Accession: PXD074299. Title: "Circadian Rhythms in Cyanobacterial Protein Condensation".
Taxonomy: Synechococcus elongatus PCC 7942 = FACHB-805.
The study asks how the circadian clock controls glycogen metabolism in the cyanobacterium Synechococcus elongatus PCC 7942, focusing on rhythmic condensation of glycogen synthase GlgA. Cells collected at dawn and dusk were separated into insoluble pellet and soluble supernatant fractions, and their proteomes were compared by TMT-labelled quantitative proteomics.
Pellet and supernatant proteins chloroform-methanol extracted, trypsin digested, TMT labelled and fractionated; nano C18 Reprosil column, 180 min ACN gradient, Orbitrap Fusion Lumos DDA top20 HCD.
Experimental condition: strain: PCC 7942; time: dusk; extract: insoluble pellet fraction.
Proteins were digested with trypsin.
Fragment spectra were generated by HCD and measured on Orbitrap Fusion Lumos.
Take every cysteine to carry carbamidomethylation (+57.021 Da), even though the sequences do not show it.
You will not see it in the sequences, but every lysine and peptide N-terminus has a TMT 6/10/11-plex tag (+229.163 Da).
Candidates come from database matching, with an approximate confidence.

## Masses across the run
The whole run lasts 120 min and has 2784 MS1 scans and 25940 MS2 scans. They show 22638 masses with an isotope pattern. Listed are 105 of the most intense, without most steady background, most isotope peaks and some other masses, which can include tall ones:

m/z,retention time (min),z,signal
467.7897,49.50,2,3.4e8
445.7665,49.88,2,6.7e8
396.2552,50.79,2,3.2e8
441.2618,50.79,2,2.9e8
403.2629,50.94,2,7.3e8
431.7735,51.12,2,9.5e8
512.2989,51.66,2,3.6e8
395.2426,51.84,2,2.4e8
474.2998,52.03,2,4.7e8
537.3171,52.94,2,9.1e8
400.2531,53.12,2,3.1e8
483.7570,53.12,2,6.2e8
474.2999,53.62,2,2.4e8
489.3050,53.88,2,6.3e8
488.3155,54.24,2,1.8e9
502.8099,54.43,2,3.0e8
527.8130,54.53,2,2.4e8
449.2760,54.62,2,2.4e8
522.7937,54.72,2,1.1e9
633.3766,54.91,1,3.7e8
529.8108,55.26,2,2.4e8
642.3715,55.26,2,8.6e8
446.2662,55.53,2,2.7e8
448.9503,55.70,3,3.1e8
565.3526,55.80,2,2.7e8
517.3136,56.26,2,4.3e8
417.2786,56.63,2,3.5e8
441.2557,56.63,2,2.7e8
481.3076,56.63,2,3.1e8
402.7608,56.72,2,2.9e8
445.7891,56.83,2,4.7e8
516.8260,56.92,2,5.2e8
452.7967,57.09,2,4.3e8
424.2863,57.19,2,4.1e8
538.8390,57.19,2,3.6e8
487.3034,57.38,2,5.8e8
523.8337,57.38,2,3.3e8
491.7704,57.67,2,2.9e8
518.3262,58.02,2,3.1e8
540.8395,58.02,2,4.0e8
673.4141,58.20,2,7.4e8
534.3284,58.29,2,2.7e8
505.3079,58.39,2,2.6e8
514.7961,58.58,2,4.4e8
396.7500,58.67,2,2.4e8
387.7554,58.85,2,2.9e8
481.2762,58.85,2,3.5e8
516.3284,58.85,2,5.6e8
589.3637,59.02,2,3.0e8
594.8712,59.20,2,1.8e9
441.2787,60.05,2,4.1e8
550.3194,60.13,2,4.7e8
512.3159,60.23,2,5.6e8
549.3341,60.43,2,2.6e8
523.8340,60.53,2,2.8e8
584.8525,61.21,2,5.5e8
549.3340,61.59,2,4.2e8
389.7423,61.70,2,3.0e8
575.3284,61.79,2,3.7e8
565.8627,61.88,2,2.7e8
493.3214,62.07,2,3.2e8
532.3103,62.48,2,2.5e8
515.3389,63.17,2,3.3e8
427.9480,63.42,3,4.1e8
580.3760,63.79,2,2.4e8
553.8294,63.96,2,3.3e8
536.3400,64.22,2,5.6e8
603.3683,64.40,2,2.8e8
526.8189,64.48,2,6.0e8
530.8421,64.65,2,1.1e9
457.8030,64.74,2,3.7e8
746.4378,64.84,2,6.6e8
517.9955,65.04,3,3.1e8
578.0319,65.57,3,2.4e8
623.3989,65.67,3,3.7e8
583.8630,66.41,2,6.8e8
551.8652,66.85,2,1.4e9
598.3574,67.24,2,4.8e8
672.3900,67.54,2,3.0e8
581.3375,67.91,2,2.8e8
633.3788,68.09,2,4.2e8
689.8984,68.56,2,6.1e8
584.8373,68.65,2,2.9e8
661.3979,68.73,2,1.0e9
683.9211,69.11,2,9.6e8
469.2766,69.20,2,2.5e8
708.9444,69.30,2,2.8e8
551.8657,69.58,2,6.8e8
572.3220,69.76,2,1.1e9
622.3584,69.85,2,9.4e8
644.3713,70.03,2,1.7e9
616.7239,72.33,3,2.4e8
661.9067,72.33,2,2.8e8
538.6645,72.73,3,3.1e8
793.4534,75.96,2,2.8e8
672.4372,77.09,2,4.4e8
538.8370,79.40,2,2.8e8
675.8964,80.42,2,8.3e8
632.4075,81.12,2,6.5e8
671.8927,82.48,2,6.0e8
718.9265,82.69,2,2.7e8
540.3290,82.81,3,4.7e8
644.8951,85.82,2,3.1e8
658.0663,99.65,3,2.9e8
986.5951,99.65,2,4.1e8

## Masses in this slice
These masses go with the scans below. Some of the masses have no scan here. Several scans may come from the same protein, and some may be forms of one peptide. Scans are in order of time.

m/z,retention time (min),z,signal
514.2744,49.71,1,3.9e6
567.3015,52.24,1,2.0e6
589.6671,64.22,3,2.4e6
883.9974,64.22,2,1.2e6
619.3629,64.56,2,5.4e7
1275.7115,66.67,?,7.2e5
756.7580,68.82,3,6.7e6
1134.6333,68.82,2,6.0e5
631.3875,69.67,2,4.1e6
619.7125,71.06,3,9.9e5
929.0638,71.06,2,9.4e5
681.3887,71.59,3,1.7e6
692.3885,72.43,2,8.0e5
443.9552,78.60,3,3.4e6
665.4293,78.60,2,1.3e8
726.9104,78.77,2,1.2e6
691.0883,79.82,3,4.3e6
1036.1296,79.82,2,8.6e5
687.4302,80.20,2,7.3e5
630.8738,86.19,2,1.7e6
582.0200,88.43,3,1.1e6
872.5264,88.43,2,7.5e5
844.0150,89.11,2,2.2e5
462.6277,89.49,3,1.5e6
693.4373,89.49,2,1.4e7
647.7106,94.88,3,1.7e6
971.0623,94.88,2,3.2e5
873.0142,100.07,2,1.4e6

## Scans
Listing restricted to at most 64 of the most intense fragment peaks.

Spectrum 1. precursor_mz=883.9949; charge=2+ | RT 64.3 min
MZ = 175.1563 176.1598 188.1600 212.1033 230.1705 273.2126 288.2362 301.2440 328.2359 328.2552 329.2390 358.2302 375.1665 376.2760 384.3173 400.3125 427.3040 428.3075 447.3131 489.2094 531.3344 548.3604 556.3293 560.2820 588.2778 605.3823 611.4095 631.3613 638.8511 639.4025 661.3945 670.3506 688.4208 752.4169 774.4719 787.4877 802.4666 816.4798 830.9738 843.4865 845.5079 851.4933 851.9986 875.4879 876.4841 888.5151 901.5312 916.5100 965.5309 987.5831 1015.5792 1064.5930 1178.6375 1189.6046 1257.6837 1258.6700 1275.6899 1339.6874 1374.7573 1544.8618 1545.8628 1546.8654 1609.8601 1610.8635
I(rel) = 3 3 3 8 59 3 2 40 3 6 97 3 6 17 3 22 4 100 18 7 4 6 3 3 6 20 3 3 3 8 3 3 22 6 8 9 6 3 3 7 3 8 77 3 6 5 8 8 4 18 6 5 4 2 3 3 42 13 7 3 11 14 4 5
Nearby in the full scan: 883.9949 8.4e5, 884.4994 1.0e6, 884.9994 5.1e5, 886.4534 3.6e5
Peak annotations: 376.2760 -> y1 +K, 447.3131 -> y2 +A, 548.3604 -> y3 +T, 605.3823 -> y4 +G, 752.4169 -> y5 +M(+15.99), 851.4933 -> y6 +V, 965.5309 -> y7 +N, 1339.6874 -> y10 +PNY, 670.3506 -> y10++, 329.2390 -> b1 +V, 428.3075 -> b2 +V, 639.4025 -> b4 +PN, 802.4666 -> b5 +Y, 916.5100 -> b6 +N, 1015.5792 -> b7 +V, 531.3344 -> y3-NH3, 688.4208 -> y5-CH4SO, 787.4877 -> y6-CH4SO, 901.5312 -> y7-CH4SO, 1064.5930 -> y8-CH4SO, 1178.6375 -> y9-CH4SO, 1275.6899 -> y10-CH4SO, 1374.7573 -> y11-CH4SO, 301.2440 -> a1, 400.3125 -> a2, 611.4095 -> a4, 774.4719 -> a5, 888.5151 -> a6, 987.5831 -> a7, 851.9986 -> precursor-CH4SO++, 875.4879 -> precursor-NH3++, 212.1033 -> int. PN, 375.1665 -> int. PNY, 489.2094 -> int. PNYN, 588.2778 -> int. PNYNV, 230.1705 -> tag ion
Peptide candidates:
1) VVPNYNVM(+15.99)GTAK (very strong)

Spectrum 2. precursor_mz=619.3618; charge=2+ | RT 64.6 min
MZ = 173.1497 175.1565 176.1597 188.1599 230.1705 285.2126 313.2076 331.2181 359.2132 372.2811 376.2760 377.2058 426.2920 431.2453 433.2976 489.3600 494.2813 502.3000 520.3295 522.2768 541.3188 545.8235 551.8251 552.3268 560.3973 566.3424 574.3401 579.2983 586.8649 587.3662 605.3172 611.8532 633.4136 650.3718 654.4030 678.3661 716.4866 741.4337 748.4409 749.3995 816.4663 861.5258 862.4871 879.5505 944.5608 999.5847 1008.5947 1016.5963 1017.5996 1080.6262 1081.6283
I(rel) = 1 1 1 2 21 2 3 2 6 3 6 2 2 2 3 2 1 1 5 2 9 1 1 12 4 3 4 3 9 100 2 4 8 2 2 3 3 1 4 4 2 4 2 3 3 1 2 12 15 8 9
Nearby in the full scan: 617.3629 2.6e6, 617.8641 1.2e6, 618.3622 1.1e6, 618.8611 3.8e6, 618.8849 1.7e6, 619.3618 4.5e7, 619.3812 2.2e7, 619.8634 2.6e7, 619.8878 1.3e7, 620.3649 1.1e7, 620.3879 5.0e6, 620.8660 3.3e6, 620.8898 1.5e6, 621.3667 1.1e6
Peak annotations: 376.2760 -> y1 +K, 433.2976 -> y2 +G, 520.3295 -> y3 +S, 633.4136 -> y4 +L, 748.4409 -> y5 +D, 861.5258 -> y6 +L, 377.2058 -> b1 +M(+15.99), 605.3172 -> b3 +LD, 426.2920 -> b2-CH4SO, 541.3188 -> b3-CH4SO, 654.4030 -> b4-CH4SO, 741.4337 -> b5-CH4SO, 587.3662 -> precursor-CH4SO++, 230.1705 -> tag ion
Peptide candidates:
1) M(+15.99)LDLSGK (strong)
Likely also present: EYGVAIK/2 at m/z 619.38, with 489.3600 -> y2, 522.2768 -> b2, 560.3973 -> y3, 579.2983 -> b3, 678.3661 -> b4, 716.4866 -> y5, 749.3995 -> b5, 862.4871 -> b6, 879.5505 -> y6

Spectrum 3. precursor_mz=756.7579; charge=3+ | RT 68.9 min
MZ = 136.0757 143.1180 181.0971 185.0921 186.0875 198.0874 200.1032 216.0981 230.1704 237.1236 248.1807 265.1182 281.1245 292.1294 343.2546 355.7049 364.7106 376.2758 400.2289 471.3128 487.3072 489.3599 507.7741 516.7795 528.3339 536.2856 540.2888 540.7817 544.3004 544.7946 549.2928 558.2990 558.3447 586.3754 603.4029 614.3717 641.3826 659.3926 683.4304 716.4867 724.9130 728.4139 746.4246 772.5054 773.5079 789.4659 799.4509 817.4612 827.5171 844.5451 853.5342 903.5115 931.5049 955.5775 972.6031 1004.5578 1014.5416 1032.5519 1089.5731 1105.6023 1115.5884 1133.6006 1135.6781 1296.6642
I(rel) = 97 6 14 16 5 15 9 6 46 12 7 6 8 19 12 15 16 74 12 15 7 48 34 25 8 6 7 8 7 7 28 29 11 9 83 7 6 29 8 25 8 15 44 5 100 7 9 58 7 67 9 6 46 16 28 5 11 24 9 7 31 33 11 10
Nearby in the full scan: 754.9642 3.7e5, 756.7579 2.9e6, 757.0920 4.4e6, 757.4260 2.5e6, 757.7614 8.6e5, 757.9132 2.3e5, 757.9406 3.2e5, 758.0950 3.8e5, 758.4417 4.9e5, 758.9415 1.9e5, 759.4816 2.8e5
Peak annotations: 376.2758 -> y1 +K, 489.3599 -> y2 +L, 603.4029 -> y3 +N, 716.4867 -> y4 +L, 773.5079 -> y5 +G, 844.5451 -> y6 +A, 972.6031 -> y7 +Q, 343.2546 -> b1 +I, 471.3128 -> b2 +Q, 558.3447 -> b3 +S, 659.3926 -> b4 +T, 746.4246 -> b5 +S, 817.4612 -> b6 +A, 931.5049 -> b7 +N, 1032.5519 -> b8 +T, 1133.6006 -> b9 +T, 1296.6642 -> b10 +Y, 586.3754 -> y3-NH3, 827.5171 -> y6-NH3, 955.5775 -> y7-NH3, 641.3826 -> b4-H2O, 728.4139 -> b5-H2O, 799.4509 -> b6-H2O, 1014.5416 -> b8-H2O, 1115.5884 -> b9-H2O, 789.4659 -> a6, 903.5115 -> a7, 1004.5578 -> a8, 1105.6023 -> a9, 186.0875 -> int. AN, 198.0874 -> int. QS-H2O, 200.1032 -> int. QA, 216.0981 -> int. QS, 237.1236 -> int. TY-CO, 265.1182 -> int. TY, 292.1294 -> int. YQ, 136.0757 -> immonium Y, 230.1704 -> tag ion
Peptide candidates:
1) IQSTSANTTYQAGLNLK (very strong)

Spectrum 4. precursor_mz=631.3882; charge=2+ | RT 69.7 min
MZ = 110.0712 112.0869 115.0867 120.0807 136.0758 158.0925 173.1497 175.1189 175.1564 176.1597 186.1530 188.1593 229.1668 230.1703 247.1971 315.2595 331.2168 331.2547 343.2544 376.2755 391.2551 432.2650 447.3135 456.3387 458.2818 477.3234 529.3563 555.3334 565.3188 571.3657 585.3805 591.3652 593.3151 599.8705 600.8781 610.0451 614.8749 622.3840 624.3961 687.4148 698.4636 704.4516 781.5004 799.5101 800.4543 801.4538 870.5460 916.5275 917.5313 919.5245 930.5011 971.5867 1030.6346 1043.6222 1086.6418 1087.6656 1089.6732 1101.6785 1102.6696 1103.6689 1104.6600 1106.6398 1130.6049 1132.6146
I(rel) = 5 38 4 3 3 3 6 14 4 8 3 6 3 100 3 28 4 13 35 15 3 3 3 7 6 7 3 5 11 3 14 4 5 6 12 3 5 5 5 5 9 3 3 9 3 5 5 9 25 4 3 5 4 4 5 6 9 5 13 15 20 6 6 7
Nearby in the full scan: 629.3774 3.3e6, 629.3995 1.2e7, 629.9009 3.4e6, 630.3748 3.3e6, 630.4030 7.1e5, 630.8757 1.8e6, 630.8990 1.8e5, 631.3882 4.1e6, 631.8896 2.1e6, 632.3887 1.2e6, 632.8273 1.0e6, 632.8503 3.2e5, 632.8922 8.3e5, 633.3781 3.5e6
Peak annotations: none
Peptide candidates: no reliable match

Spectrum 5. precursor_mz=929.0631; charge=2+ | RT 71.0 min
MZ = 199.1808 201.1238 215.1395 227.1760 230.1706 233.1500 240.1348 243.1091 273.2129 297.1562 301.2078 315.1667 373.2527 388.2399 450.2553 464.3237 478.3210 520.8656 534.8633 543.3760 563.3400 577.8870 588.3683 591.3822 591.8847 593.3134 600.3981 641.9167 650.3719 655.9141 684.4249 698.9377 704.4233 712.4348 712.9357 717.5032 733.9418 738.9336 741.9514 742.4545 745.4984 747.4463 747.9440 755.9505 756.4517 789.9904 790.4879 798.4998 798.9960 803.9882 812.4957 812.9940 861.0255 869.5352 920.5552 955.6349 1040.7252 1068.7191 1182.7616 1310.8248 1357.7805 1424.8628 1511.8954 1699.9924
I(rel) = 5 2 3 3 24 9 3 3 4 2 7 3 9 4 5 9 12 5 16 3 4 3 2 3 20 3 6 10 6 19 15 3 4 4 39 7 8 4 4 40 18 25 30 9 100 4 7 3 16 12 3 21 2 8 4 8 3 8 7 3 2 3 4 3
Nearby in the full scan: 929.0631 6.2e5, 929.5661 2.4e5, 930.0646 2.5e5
Peak annotations: 233.1500 -> y2 +LT, 301.2078 -> b1 +A, 388.2399 -> b2 +S, 745.4984 -> b3 +K, 955.6349 -> b5 +PL, 1068.7191 -> b6 +L, 1182.7616 -> b7 +N, 591.8847 -> b7++, 1310.8248 -> b8 +Q, 655.9141 -> b8++, 684.4249 -> b9++ +G, 1424.8628 -> b10 +G, 712.9357 -> b10++, 1511.8954 -> b11 +S, 756.4517 -> b11++, 812.9940 -> b12++ +I, 869.5352 -> b13++ +L, 215.1395 -> y2-H2O, 704.4233 -> b10-NH3++, 747.4463 -> b11-H2O++, 747.9440 -> b11-NH3++, 803.9882 -> b12-H2O++, 861.0255 -> b13-NH3++, 273.2129 -> a1, 717.5032 -> a3, 1040.7252 -> a6, 920.5552 -> precursor-NH3++, 199.1808 -> int. LL-CO, 201.1238 -> int. SI, 227.1760 -> int. LL, 243.1091 -> int. NQ, 315.1667 -> int. GGSI, 230.1706 -> tag ion
Peptide candidates:
1) ASKPLLNQGGSILT (very strong)

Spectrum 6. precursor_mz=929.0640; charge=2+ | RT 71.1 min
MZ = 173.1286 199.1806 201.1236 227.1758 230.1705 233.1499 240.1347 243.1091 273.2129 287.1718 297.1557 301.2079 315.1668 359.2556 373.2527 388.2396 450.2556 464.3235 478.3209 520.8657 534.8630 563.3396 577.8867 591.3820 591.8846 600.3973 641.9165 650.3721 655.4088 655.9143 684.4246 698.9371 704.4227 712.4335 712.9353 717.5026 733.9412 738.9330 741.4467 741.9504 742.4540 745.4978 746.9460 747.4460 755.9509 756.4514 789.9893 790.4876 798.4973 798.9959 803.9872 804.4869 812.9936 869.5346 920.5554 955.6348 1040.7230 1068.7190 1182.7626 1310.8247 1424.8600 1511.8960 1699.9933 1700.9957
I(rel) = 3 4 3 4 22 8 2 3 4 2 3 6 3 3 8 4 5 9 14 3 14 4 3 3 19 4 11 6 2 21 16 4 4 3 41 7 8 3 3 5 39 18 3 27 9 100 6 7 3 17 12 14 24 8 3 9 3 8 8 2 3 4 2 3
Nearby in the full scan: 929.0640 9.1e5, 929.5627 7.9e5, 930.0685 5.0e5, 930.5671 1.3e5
Same precursor as scan 5 and at about the same time. Shared peaks include that scan's b9++, b10, b10++, b11, b11++, b12++, b13++ and y2.
Peak annotations: 233.1499 -> y2 +LT, 301.2079 -> b1 +A, 388.2396 -> b2 +S, 745.4978 -> b3 +K, 955.6348 -> b5 +PL, 1068.7190 -> b6 +L, 1182.7626 -> b7 +N, 591.8846 -> b7++, 1310.8247 -> b8 +Q, 655.9143 -> b8++, 684.4246 -> b9++ +G, 1424.8600 -> b10 +G, 712.9353 -> b10++, 1511.8960 -> b11 +S, 756.4514 -> b11++, 812.9936 -> b12++ +I, 869.5346 -> b13++ +L, 704.4227 -> b10-NH3++, 747.4460 -> b11-H2O++, 803.9872 -> b12-H2O++, 804.4869 -> b12-NH3++, 273.2129 -> a1, 717.5026 -> a3, 1040.7230 -> a6, 920.5554 -> precursor-NH3++, 173.1286 -> int. SI-CO, 199.1806 -> int. LL-CO, 201.1236 -> int. SI, 227.1758 -> int. LL, 243.1091 -> int. NQ, 315.1668 -> int. GGSI, 230.1705 -> tag ion
Peptide candidates:
1) ASKPLLNQGGSILT (very strong)

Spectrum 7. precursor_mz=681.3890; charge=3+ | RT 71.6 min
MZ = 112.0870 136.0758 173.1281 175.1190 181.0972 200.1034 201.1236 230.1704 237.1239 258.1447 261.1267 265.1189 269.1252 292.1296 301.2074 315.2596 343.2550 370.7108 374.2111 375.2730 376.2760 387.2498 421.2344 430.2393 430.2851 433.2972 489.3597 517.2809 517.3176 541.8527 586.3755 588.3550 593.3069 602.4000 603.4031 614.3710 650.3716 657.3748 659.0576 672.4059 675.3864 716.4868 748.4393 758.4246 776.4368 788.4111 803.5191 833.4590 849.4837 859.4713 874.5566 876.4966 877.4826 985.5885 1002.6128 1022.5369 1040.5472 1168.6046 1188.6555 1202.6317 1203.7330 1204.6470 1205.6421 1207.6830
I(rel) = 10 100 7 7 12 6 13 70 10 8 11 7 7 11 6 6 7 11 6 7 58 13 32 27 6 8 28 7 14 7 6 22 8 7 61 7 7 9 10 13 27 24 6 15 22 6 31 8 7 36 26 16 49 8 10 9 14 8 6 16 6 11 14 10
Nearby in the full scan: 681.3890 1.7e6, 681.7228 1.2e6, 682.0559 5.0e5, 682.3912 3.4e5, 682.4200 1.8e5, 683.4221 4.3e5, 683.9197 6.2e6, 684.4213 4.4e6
Peak annotations: 376.2760 -> y1 +K, 489.3597 -> y2 +L, 603.4031 -> y3 +N, 716.4868 -> y4 +L, 803.5191 -> y5 +S, 874.5566 -> y6 +A, 1002.6128 -> y7 +Q, 430.2851 -> b2 +SL, 517.3176 -> b3 +S, 588.3550 -> b4 +A, 675.3864 -> b5 +S, 776.4368 -> b6 +T, 877.4826 -> b7 +T, 1040.5472 -> b8 +Y, 1168.6046 -> b9 +Q, 586.3755 -> y3-NH3, 985.5885 -> y7-NH3, 657.3748 -> b5-H2O, 758.4246 -> b6-H2O, 859.4713 -> b7-H2O, 1022.5369 -> b8-H2O, 748.4393 -> a6, 849.4837 -> a7, 173.1281 -> int. LS-CO, 200.1034 -> int. QA, 201.1236 -> int. LS, 237.1239 -> int. TY-CO, 265.1189 -> int. TY, 292.1296 -> int. YQ, 136.0758 -> immonium Y, 230.1704 -> tag ion
Peptide candidates:
1) SLSASTTYQASLNLK (very strong)

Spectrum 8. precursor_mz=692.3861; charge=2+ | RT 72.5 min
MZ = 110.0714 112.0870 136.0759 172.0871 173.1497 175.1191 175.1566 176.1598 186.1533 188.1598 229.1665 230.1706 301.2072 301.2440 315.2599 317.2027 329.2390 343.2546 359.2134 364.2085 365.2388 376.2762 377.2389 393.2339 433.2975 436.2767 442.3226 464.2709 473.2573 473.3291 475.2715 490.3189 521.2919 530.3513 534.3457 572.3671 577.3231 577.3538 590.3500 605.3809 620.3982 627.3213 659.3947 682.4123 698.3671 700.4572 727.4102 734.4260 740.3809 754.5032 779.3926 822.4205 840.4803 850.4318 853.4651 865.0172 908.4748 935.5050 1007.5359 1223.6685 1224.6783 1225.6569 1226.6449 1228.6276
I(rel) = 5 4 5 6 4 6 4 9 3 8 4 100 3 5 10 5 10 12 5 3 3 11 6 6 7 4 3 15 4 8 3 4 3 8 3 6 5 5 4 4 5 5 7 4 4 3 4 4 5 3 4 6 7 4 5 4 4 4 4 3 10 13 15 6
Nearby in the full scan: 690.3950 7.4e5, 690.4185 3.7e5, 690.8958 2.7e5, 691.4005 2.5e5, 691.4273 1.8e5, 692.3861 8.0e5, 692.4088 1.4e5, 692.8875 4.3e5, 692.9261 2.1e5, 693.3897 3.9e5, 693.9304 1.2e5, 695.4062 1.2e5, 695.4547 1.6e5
Peak annotations: 376.2762 -> y1 +K, 433.2975 -> y2 +G, 534.3457 -> y3 +T, 605.3809 -> y4 +A, 734.4260 -> y5 +E, 1007.5359 -> y7 +SW, 377.2389 -> b1 +F, 464.2709 -> b2 +S, 779.3926 -> b4 +WE, 850.4318 -> b5 +A, 436.2767 -> a2, 230.1706 -> tag ion
Peptide candidates:
1) FSWEATGK (very strong)

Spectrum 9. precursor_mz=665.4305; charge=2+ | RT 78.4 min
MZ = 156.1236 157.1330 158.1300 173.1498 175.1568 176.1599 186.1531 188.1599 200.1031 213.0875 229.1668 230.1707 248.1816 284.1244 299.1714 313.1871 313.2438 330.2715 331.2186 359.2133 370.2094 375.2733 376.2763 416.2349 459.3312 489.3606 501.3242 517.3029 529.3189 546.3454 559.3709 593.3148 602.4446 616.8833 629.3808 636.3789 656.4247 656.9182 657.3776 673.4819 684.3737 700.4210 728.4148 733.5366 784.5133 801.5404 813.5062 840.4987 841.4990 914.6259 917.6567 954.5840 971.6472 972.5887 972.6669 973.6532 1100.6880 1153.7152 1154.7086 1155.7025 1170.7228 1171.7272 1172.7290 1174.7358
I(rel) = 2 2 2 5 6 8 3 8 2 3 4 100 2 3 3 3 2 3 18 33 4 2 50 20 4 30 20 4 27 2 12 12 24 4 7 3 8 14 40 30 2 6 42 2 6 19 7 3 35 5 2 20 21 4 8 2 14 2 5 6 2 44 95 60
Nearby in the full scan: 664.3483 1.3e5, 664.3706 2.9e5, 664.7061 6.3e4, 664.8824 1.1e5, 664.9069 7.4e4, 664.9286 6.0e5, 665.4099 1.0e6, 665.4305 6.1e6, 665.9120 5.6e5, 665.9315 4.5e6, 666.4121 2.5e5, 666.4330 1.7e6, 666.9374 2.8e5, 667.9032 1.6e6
Peak annotations: 376.2763 -> y1 +K, 489.3606 -> y2 +L, 602.4446 -> y3 +L, 673.4819 -> y4 +A, 801.5404 -> y5 +Q, 914.6259 -> y6 +L, 971.6472 -> y7 +G, 359.2133 -> b1 +E, 416.2349 -> b2 +G, 529.3189 -> b3 +L, 657.3776 -> b4 +Q, 728.4148 -> b5 +A, 841.4990 -> b6 +L, 954.5840 -> b7 +L, 784.5133 -> y5-NH3, 331.2186 -> a1, 501.3242 -> a3, 629.3808 -> a4, 700.4210 -> a5, 813.5062 -> a6, 656.4247 -> precursor-H2O++, 656.9182 -> precursor-NH3++, 200.1031 -> int. QA, 299.1714 -> int. GLQ, 313.1871 -> int. LQA, 370.2094 -> int. GLQA, 230.1707 -> tag ion, 972.6669 -> y7 isotope
Peptide candidates:
1) EGLQALLK (very strong)

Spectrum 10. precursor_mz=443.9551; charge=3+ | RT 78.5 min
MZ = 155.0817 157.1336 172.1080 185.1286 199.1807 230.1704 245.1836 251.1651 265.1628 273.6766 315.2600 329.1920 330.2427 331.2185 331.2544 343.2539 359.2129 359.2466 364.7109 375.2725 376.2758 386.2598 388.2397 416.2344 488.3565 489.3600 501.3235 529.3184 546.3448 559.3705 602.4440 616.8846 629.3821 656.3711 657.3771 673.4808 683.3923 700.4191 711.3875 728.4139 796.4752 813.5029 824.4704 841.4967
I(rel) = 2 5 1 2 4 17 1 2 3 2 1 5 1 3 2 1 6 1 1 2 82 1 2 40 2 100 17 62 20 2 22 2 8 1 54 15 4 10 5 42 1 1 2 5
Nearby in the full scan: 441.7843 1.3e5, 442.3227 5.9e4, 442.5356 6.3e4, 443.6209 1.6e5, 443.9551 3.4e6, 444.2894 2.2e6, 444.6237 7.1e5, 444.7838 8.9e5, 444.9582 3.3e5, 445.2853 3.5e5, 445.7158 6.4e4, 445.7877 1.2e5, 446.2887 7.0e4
Same neutral mass as scan 9, in a different charge state and at about the same time. Shared peaks include scan 9's b3, b4, b5, b6, y1, y2, y3 and y4.
Peak annotations: 376.2758 -> y1 +K, 489.3600 -> y2 +L, 245.1836 -> y2++, 602.4440 -> y3 +L, 673.4808 -> y4 +A, 359.2129 -> b1 +E, 416.2344 -> b2 +G, 529.3184 -> b3 +L, 657.3771 -> b4 +Q, 728.4139 -> b5 +A, 841.4967 -> b6 +L, 359.2466 -> y1-NH3, 711.3875 -> b5-NH3, 824.4704 -> b6-NH3, 331.2185 -> a1, 388.2397 -> a2, 501.3235 -> a3, 629.3821 -> a4, 700.4191 -> a5, 813.5029 -> a6, 157.1336 -> int. AL-CO, 185.1286 -> int. AL, 230.1704 -> tag ion
Peptide candidates:
1) EGLQALLK (very strong)

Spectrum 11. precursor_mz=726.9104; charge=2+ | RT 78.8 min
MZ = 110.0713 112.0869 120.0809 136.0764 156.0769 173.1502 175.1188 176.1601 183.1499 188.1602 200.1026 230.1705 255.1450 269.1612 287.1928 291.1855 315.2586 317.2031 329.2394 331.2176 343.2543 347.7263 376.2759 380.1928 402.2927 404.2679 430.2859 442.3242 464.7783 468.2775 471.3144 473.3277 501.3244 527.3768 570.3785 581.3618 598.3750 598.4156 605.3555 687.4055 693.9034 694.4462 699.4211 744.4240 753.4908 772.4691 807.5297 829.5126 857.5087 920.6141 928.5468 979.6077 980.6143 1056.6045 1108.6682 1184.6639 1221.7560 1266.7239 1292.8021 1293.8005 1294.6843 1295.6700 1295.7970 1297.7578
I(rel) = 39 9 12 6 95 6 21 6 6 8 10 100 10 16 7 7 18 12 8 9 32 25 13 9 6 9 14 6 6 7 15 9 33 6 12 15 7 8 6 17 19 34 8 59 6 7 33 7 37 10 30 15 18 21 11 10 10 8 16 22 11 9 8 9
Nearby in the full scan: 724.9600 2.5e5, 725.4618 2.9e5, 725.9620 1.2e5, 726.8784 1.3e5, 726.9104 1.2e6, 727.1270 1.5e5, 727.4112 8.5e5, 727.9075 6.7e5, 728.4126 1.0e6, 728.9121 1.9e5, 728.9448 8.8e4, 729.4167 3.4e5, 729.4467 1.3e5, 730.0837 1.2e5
Peak annotations: 156.0769 -> y1 +H, 269.1612 -> y2 +L, 317.2031 -> b1 +S, 430.2859 -> b2 +I, 501.3244 -> b3 +A, 687.4055 -> b4 +W, 744.4240 -> b5 +G, 857.5087 -> b6 +I, 928.5468 -> b7 +A, 1056.6045 -> b8 +Q, 1184.6639 -> b9 +Q, 1297.7578 -> b10 +L, 380.1928 -> y3-NH3, 402.2927 -> a2, 473.3277 -> a3, 829.5126 -> a6, 110.0713 -> immonium H, 230.1705 -> tag ion
Peptide candidates:
1) SIAWGIAQQLH (very strong)

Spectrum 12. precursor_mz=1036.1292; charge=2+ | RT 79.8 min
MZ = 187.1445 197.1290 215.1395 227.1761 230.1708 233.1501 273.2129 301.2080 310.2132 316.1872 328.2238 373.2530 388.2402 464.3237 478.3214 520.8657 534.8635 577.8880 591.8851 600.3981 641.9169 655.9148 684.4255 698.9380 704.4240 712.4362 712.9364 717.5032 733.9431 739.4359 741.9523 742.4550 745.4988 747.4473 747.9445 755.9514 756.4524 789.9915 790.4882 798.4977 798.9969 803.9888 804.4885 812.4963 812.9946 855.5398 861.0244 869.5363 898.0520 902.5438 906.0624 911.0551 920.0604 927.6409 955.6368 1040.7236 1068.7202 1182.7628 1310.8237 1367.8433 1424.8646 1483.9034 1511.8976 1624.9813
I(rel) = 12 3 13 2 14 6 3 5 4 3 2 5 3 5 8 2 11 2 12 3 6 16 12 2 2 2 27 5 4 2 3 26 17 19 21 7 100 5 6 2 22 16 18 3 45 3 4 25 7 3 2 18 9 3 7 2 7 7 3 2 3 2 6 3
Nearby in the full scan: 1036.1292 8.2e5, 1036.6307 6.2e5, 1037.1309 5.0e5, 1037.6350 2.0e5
Against scan 6, this peptide measures about 214.13 Da heavier. The peaks in common include scan 6's b9++, b10, b10++, b11, b11++, b12++, b13++ and y2.
Peak annotations: 233.1501 -> y2 +LT, 704.4240 -> y7, 301.2080 -> b1 +A, 388.2402 -> b2 +S, 745.4988 -> b3 +K, 955.6368 -> b5 +PL, 1068.7202 -> b6 +L, 1182.7628 -> b7 +N, 1310.8237 -> b8 +Q, 655.9148 -> b8++, 1367.8433 -> b9 +G, 684.4255 -> b9++, 1424.8646 -> b10 +G, 712.9364 -> b10++, 1511.8976 -> b11 +S, 756.4524 -> b11++, 1624.9813 -> b12 +I, 812.9946 -> b12++, 869.5363 -> b13++ +L, 920.0604 -> b14++ +T, 215.1395 -> y2-H2O, 316.1872 -> y3-H2O, 747.4473 -> b11-H2O++, 747.9445 -> b11-NH3++, 803.9888 -> b12-H2O++, 804.4885 -> b12-NH3++, 861.0244 -> b13-NH3++, 911.0551 -> b14-H2O++, 273.2129 -> a1, 717.5032 -> a3, 927.6409 -> a5, 1040.7236 -> a6, 1483.9034 -> a11, 227.1761 -> int. LL, 310.2132 -> int. ILT-H2O, 328.2238 -> int. ILT, 230.1708 -> tag ion
Peptide candidates:
1) ASKPLLNQGGSILTLT (very strong)

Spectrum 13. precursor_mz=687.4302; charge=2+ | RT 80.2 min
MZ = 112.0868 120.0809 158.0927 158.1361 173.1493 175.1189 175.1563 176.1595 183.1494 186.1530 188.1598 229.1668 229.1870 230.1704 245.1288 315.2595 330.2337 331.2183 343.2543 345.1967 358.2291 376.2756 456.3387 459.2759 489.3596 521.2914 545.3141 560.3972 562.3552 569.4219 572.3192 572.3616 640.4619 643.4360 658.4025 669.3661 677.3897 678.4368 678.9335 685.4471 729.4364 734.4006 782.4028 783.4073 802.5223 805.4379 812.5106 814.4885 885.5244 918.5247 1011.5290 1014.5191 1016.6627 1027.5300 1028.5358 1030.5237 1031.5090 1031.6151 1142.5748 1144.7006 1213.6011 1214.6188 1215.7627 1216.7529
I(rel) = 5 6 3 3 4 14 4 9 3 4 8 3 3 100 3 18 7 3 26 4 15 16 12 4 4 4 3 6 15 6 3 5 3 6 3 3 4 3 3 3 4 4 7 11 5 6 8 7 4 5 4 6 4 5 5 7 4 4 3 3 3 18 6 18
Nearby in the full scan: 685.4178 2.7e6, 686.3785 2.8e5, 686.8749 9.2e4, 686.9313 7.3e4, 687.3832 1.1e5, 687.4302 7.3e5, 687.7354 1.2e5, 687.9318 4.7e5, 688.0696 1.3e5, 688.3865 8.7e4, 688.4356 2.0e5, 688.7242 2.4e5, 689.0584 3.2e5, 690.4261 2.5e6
Peak annotations: 376.2756 -> y1 +K, 562.3552 -> y2 +W, 677.3897 -> y3 +N(+0.98), 734.4006 -> y4 +G, 805.4379 -> y5 +A, 918.5247 -> y6 +I, 1031.6151 -> y7 +I, 343.2543 -> b1 +I, 456.3387 -> b2 +I, 569.4219 -> b3 +I, 640.4619 -> b4 +A, 812.5106 -> b6 +GN(+0.98), 315.2595 -> a1, 230.1704 -> tag ion
Peptide candidates:
1) IIIAGN(+0.98)WK (very strong)

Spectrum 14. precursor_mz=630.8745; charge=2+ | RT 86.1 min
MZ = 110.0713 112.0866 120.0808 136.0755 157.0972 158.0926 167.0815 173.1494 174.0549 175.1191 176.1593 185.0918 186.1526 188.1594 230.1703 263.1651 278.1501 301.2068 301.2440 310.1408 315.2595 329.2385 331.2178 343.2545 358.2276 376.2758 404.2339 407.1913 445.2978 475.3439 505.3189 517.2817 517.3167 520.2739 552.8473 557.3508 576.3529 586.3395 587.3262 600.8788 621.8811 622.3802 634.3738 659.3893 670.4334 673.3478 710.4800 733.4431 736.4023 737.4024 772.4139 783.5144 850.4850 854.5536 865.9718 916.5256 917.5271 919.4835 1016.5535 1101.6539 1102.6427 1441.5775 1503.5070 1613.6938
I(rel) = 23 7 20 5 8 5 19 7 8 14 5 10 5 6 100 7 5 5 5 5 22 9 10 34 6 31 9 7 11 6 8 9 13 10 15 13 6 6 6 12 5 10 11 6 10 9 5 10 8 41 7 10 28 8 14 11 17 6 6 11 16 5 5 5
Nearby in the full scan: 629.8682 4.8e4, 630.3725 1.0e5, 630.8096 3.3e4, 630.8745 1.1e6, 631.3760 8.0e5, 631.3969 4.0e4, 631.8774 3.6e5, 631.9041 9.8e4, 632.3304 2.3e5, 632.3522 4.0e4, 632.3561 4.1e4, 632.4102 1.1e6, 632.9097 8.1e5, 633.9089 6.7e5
Peak annotations: none
Peptide candidates: no peptide assigned

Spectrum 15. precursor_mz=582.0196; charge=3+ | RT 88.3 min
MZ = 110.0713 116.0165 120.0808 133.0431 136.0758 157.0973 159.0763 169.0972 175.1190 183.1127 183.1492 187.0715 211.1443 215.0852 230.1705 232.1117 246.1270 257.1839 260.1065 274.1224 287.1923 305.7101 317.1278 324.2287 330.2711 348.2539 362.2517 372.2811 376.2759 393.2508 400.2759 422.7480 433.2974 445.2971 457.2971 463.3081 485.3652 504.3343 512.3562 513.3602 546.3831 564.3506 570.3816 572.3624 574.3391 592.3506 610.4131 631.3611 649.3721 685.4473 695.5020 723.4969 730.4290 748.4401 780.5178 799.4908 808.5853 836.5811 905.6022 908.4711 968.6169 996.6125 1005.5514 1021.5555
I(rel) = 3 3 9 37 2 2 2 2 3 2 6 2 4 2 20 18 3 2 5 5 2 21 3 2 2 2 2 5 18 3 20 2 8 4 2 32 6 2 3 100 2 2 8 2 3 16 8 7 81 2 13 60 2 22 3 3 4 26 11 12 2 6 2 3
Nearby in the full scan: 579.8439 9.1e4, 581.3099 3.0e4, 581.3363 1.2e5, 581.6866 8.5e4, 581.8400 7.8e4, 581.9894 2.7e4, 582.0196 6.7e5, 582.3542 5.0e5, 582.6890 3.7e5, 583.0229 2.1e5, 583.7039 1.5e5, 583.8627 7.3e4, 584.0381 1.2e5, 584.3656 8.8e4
Peak annotations: 376.2759 -> y1 +K, 463.3081 -> y2 +S, 592.3506 -> y3 +E, 649.3721 -> y4 +G, 748.4401 -> y5 +V, 908.4711 -> y6 +C, 1021.5555 -> y7 +L, 287.1923 -> b1 +G, 400.2759 -> b2 +L, 513.3602 -> b3 +L, 610.4131 -> b4 +P, 723.4969 -> b5 +I, 836.5811 -> b6 +L, 996.6125 -> b7 +C, 445.2971 -> y2-H2O, 574.3391 -> y3-H2O, 631.3611 -> y4-H2O, 730.4290 -> y5-H2O, 372.2811 -> a2, 485.3652 -> a3, 695.5020 -> a5, 808.5853 -> a6, 968.6169 -> a7, 157.0973 -> int. VG, 159.0763 -> int. GE-CO, 183.1492 -> int. LP-CO, 187.0715 -> int. GE, 211.1443 -> int. LP, 232.1117 -> int. CV-CO, 246.1270 -> int. LC-CO, 260.1065 -> int. CV, 274.1224 -> int. LC, 317.1278 -> int. CVG, 324.2287 -> int. LLP, 133.0431 -> immonium C(cam), 230.1705 -> tag ion
Peptide candidates:
1) GLLPILCVGESK (very strong)

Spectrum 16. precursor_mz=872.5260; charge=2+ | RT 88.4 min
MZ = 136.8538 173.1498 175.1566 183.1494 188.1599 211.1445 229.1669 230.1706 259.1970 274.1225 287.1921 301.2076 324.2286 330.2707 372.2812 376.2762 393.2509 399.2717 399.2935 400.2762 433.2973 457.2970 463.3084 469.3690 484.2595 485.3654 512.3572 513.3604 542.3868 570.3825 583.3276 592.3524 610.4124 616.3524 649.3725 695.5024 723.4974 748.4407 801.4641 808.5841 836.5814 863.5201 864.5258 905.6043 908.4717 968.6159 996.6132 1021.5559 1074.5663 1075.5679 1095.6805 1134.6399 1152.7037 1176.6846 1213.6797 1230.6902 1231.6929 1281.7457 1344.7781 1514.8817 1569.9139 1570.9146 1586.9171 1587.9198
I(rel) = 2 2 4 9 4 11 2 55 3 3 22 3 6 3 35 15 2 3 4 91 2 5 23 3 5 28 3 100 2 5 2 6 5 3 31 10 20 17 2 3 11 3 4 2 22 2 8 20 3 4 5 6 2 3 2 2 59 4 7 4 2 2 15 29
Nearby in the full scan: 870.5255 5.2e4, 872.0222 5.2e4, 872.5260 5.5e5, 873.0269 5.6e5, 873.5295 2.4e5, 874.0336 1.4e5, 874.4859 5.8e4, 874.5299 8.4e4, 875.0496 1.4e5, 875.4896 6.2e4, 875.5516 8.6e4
The same neutral mass as scan 15, at another charge and at about the same time. The peaks in common include that scan's b7, y1, y2, y3, y4, y5, y6 and y7.
Peak annotations: 376.2762 -> y1 +K, 463.3084 -> y2 +S, 592.3524 -> y3 +E, 649.3725 -> y4 +G, 748.4407 -> y5 +V, 908.4717 -> y6 +C, 1021.5559 -> y7 +L, 1134.6399 -> y8 +I, 1231.6929 -> y9 +P, 616.3524 -> y9++, 1344.7781 -> y10 +L, 287.1921 -> b1 +G, 400.2762 -> b2 +L, 513.3604 -> b3 +L, 610.4124 -> b4 +P, 723.4974 -> b5 +I, 836.5814 -> b6 +L, 996.6132 -> b7 +C, 1095.6805 -> b8 +V, 1152.7037 -> b9 +G, 1281.7457 -> b10 +E, 1213.6797 -> y9-H2O, 259.1970 -> a1, 372.2812 -> a2, 485.3654 -> a3, 695.5024 -> a5, 808.5841 -> a6, 968.6159 -> a7, 863.5201 -> precursor-H2O++, 183.1494 -> int. LP-CO, 211.1445 -> int. LP, 274.1225 -> int. LC, 324.2286 -> int. LLP, 484.2595 -> int. PILC, 583.3276 -> int. PILCV, 230.1706 -> tag ion
Peptide candidates:
1) GLLPILCVGESK (very strong)

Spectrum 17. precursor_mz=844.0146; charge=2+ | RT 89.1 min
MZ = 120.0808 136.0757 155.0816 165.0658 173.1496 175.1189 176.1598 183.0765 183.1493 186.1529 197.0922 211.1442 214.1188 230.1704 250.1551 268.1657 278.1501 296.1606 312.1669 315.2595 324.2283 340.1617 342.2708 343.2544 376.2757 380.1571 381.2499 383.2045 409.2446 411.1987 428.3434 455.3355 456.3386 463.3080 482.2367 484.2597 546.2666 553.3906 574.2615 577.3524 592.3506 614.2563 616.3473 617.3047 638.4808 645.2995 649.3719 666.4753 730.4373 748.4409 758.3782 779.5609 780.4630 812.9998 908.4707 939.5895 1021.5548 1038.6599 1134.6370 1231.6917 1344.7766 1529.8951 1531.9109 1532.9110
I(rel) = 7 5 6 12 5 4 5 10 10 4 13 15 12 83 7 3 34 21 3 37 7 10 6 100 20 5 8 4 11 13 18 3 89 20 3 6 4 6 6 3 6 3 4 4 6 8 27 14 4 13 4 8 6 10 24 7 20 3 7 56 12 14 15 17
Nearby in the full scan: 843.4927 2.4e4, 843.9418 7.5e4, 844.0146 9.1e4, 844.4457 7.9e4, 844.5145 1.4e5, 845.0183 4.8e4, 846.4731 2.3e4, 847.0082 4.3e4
Compared with scan 15, the neutral mass is about 57.02 Da lighter. Recurring here: that scan's y1, y2, y3, y4, y5, y6 and y7. Moved by the same mass: that scan's b2 to 343.2544 (b1 here), b3 to 456.3386 (b2 here), b4 to 553.3906 (b3 here), b5 to 666.4753 (b4 here), b6 to 779.5609 (b5 here).
Peak annotations: 376.2757 -> y1 +K, 463.3080 -> y2 +S, 592.3506 -> y3 +E, 649.3719 -> y4 +G, 748.4409 -> y5 +V, 908.4707 -> y6 +C, 1021.5548 -> y7 +L, 1134.6370 -> y8 +I, 1231.6917 -> y9 +P, 616.3473 -> y9++, 1344.7766 -> y10 +L, 343.2544 -> b1 +L, 456.3386 -> b2 +L, 553.3906 -> b3 +P, 666.4753 -> b4 +I, 779.5609 -> b5 +L, 939.5895 -> b6 +C, 1038.6599 -> b7 +V, 315.2595 -> a1, 428.3434 -> a2, 638.4808 -> a4, 183.1493 -> int. LP-CO, 211.1442 -> int. LP, 324.2283 -> int. LPI, 484.2597 -> int. PILC, 230.1704 -> tag ion
Peptide candidates:
1) LLPILCVGESK (very strong)

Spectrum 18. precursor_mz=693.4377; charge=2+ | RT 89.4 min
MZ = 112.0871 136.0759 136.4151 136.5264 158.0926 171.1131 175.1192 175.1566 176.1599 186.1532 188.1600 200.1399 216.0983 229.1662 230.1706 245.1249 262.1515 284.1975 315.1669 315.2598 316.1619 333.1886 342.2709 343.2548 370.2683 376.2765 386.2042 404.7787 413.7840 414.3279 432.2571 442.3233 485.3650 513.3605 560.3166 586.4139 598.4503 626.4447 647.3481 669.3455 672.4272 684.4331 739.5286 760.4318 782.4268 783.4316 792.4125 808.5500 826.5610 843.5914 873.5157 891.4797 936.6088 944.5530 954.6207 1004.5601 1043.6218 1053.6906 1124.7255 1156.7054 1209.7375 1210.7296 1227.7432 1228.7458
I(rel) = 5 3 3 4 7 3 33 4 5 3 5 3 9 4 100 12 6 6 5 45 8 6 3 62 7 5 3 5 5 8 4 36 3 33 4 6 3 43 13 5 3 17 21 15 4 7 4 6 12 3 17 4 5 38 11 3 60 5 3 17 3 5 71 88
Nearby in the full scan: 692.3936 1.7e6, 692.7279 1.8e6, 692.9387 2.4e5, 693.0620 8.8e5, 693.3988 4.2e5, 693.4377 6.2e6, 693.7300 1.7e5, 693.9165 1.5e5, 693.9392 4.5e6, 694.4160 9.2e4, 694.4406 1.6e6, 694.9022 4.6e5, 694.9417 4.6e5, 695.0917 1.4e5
Peak annotations: 175.1192 -> y1 +R, 262.1515 -> y2 +S, 333.1886 -> y3 +A, 432.2571 -> y4 +V, 560.3166 -> y5 +Q, 647.3481 -> y6 +S, 760.4318 -> y7 +I, 873.5157 -> y8 +L, 944.5530 -> y9 +A, 1043.6218 -> y10 +V, 343.2548 -> b1 +I, 442.3233 -> b2 +V, 513.3605 -> b3 +A, 626.4447 -> b4 +L, 739.5286 -> b5 +I, 826.5610 -> b6 +S, 954.6207 -> b7 +Q, 1053.6906 -> b8 +V, 1124.7255 -> b9 +A, 158.0926 -> y1-NH3, 245.1249 -> y2-NH3, 316.1619 -> y3-NH3, 808.5500 -> b6-H2O, 936.6088 -> b7-H2O, 315.2598 -> a1, 414.3279 -> a2, 485.3650 -> a3, 598.4503 -> a4, 684.4331 -> precursor-H2O++, 171.1131 -> int. VA, 216.0983 -> int. SQ, 284.1975 -> int. VAL, 315.1669 -> int. SQV, 386.2042 -> int. SQVA, 112.0871 -> immonium R-NH3, 230.1706 -> tag ion
Peptide candidates:
1) IVALISQVASR (very strong)

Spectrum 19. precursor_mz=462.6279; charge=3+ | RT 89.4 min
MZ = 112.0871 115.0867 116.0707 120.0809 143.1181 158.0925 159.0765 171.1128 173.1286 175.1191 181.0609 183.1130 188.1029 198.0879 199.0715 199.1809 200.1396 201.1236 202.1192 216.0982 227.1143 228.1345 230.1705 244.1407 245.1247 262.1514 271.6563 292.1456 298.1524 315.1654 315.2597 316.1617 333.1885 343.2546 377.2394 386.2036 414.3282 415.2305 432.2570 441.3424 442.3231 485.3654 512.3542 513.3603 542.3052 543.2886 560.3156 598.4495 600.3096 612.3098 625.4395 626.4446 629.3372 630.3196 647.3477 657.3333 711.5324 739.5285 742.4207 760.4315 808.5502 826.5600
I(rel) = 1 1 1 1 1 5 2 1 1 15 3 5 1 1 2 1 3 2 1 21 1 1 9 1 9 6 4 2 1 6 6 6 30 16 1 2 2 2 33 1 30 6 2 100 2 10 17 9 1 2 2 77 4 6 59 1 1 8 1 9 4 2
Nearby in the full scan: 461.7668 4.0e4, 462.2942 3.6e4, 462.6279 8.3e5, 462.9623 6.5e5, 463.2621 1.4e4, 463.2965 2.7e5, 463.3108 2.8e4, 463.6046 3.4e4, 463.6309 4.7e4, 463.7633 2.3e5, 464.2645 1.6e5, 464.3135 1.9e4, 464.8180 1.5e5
Same neutral mass as scan 18, in a different charge state and at about the same time. Shared peaks include that scan's b6, y1, y2, y3, y4, y5, y6 and y7.
Peak annotations: 175.1191 -> y1 +R, 262.1514 -> y2 +S, 333.1885 -> y3 +A, 432.2570 -> y4 +V, 560.3156 -> y5 +Q, 647.3477 -> y6 +S, 760.4315 -> y7 +I, 343.2546 -> b1 +I, 442.3231 -> b2 +V, 513.3603 -> b3 +A, 626.4446 -> b4 +L, 739.5285 -> b5 +I, 826.5600 -> b6 +S, 158.0925 -> y1-NH3, 244.1407 -> y2-H2O, 245.1247 -> y2-NH3, 316.1617 -> y3-NH3, 415.2305 -> y4-NH3, 542.3052 -> y5-H2O, 543.2886 -> y5-NH3, 271.6563 -> y5-H2O++, 629.3372 -> y6-H2O, 630.3196 -> y6-NH3, 742.4207 -> y7-H2O, 808.5502 -> b6-H2O, 315.2597 -> a1, 414.3282 -> a2, 485.3654 -> a3, 598.4495 -> a4, 711.5324 -> a5, 143.1181 -> int. VA-CO, 159.0765 -> int. AS, 171.1128 -> int. VA, 173.1286 -> int. IS-CO, 183.1130 -> int. IS-H2O, 188.1029 -> int. SQ-CO, 198.0879 -> int. SQ-H2O, 200.1396 -> int. QV-CO, 201.1236 -> int. IS, 216.0982 -> int. SQ, 228.1345 -> int. QV, 315.1654 -> int. SQV, 386.2036 -> int. SQVA, 112.0871 -> immonium R-NH3, 230.1705 -> tag ion
Peptide candidates:
1) IVALISQVASR (very strong)

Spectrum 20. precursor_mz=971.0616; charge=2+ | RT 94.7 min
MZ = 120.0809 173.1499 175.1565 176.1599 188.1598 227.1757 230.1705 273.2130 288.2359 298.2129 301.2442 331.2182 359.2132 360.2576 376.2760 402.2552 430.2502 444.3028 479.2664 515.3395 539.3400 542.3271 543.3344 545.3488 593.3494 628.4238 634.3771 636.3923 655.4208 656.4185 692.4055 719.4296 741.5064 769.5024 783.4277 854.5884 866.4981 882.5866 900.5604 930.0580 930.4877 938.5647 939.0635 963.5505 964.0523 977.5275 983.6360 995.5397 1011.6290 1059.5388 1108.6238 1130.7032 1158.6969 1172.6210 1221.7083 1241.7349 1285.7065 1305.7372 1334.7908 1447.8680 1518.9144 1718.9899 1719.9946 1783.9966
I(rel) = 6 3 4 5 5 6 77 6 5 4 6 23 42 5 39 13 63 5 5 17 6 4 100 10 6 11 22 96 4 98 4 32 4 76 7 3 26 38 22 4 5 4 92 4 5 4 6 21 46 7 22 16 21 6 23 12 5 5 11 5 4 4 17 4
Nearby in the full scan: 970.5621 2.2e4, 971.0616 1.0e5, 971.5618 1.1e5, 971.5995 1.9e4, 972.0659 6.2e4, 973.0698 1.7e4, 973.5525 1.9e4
Peak annotations: 376.2760 -> y1 +K, 539.3400 -> y2 +Y, 636.3923 -> y3 +P, 783.4277 -> y4 +M(+15.99), 930.4877 -> y5 +F, 1059.5388 -> y6 +E, 1172.6210 -> y7 +L, 1285.7065 -> y8 +L, 359.2132 -> b1 +E, 430.2502 -> b2 +A, 543.3344 -> b3 +L, 656.4185 -> b4 +I, 769.5024 -> b5 +L, 882.5866 -> b6 +L, 1011.6290 -> b7 +E, 1158.6969 -> b8 +F, 1305.7372 -> b9 +M(+15.99), 719.4296 -> y4-CH4SO, 866.4981 -> y5-CH4SO, 995.5397 -> y6-CH4SO, 1108.6238 -> y7-CH4SO, 1221.7083 -> y8-CH4SO, 1334.7908 -> y9-CH4SO, 1447.8680 -> y10-CH4SO, 1518.9144 -> y11-CH4SO, 1241.7349 -> b9-CH4SO, 331.2182 -> a1, 402.2552 -> a2, 515.3395 -> a3, 628.4238 -> a4, 741.5064 -> a5, 854.5884 -> a6, 983.6360 -> a7, 1130.7032 -> a8, 939.0635 -> precursor-CH4SO++, 227.1757 -> int. LI, 298.2129 -> int. ALI, 120.0809 -> immonium F, 230.1705 -> tag ion
Peptide candidates:
1) EALILLEFM(+15.99)PYK (very strong)

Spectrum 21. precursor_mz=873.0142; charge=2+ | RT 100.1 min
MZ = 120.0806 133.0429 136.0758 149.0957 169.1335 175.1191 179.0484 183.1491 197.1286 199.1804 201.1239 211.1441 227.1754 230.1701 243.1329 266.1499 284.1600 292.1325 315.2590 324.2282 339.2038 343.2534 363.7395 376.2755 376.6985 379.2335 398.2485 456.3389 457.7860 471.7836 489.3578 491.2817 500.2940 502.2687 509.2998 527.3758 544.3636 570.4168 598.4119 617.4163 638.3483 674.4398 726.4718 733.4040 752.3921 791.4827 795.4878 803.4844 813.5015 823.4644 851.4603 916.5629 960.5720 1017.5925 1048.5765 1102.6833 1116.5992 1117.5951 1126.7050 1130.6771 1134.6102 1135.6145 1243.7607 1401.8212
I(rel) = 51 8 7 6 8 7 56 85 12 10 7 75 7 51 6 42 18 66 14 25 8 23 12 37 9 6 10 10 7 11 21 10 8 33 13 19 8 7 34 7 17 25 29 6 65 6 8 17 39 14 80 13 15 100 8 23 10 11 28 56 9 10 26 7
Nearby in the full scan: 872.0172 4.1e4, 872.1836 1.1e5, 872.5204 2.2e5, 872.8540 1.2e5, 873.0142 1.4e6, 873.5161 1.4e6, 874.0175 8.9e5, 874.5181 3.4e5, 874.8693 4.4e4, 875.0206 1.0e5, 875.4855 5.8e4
Peak annotations: 179.0484 -> y1 +C, 292.1325 -> y2 +L, 502.2687 -> y4 +PI, 343.2534 -> b1 +L, 456.3389 -> b2 +L, 527.3758 -> b3 +A, 598.4119 -> b4 +A, 726.4718 -> b5 +Q, 813.5015 -> b6 +S, 960.5720 -> b7 +F, 1017.5925 -> b8 +G, 1130.6771 -> b9 +L, 1243.7607 -> b10 +L, 795.4878 -> b6-H2O, 315.2590 -> a1, 570.4168 -> a4, 1102.6833 -> a9, 324.2282 -> int. LLP, 120.0806 -> immonium F, 133.0429 -> immonium C(cam), 230.1701 -> tag ion
Peptide candidates:
1) LLAAQSFGLLPILC (very strong)

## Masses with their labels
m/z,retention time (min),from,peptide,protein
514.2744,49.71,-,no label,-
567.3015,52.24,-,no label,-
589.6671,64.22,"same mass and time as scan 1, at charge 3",VVPNYNVM(+15.99)GTAK,Enoyl-[acyl-carrier-protein] reductase [NADH] (Q31S11)
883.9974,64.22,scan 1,VVPNYNVM(+15.99)GTAK,Enoyl-[acyl-carrier-protein] reductase [NADH] (Q31S11)
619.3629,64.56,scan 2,M(+15.99)LDLSGK,Enoyl-[acyl-carrier-protein] reductase [NADH] (Q31S11)
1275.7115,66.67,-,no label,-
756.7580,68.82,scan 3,IQSTSANTTYQAGLNLK,Uncharacterized protein (Q31RG9)
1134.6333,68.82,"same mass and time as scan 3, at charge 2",IQSTSANTTYQAGLNLK,Uncharacterized protein (Q31RG9)
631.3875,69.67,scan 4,no label,-
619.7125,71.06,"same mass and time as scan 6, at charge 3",ASKPLLNQGGSILT,Enoyl-[acyl-carrier-protein] reductase [NADH] (Q31S11)
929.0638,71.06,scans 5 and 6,ASKPLLNQGGSILT,Enoyl-[acyl-carrier-protein] reductase [NADH] (Q31S11)
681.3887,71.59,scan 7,SLSASTTYQASLNLK,a variant or close relative of Uncharacterized protein (Q31RG9)
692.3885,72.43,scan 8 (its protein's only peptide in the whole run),FSWEATGK,Probable glycosyltransferase (Q31LL1) (rests on one peptide)
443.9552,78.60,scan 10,EGLQALLK,rpsC
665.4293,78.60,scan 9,EGLQALLK,rpsC
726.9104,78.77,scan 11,SIAWGIAQQLH,Enoyl-[acyl-carrier-protein] reductase [NADH] (Q31S11)
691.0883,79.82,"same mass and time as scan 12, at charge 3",ASKPLLNQGGSILTLT,Enoyl-[acyl-carrier-protein] reductase [NADH] (Q31S11)
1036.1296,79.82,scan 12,ASKPLLNQGGSILTLT,Enoyl-[acyl-carrier-protein] reductase [NADH] (Q31S11)
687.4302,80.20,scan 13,IIIAGN(+0.98)WK,tpiA
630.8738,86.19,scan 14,no label,-
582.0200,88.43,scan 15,GLLPILCVGESK,tpiA
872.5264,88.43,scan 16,GLLPILCVGESK,tpiA
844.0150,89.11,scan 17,LLPILCVGESK,tpiA
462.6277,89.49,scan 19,IVALISQVASR,Methyl-accepting chemotaxis sensory transducer (Q31PH4)
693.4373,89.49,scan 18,IVALISQVASR,Methyl-accepting chemotaxis sensory transducer (Q31PH4)
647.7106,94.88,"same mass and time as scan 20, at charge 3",EALILLEFM(+15.99)PYK,rplV
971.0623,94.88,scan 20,EALILLEFM(+15.99)PYK,rplV
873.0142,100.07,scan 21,LLAAQSFGLLPILC,tpiA

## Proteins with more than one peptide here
- Scans 1, 2, 5, 6, 11 and 12: 5 peptides of Enoyl-[acyl-carrier-protein] reductase [NADH] (Synpcc7942_0126, Q31S11). These scans cover residues 1-7, 19-29, 132-147 and 154-165 of its 258 residues.
- Scans 3 and 7: 2 peptides of Uncharacterized protein (Synpcc7942_0318, Q31RG9) or of its close relatives.
- Scans 13, 15, 16, 17 and 21: 4 peptides of Triosephosphate isomerase (tpiA, Q31NS8). These scans cover residues 25-32 and 135-153 of its 263 residues.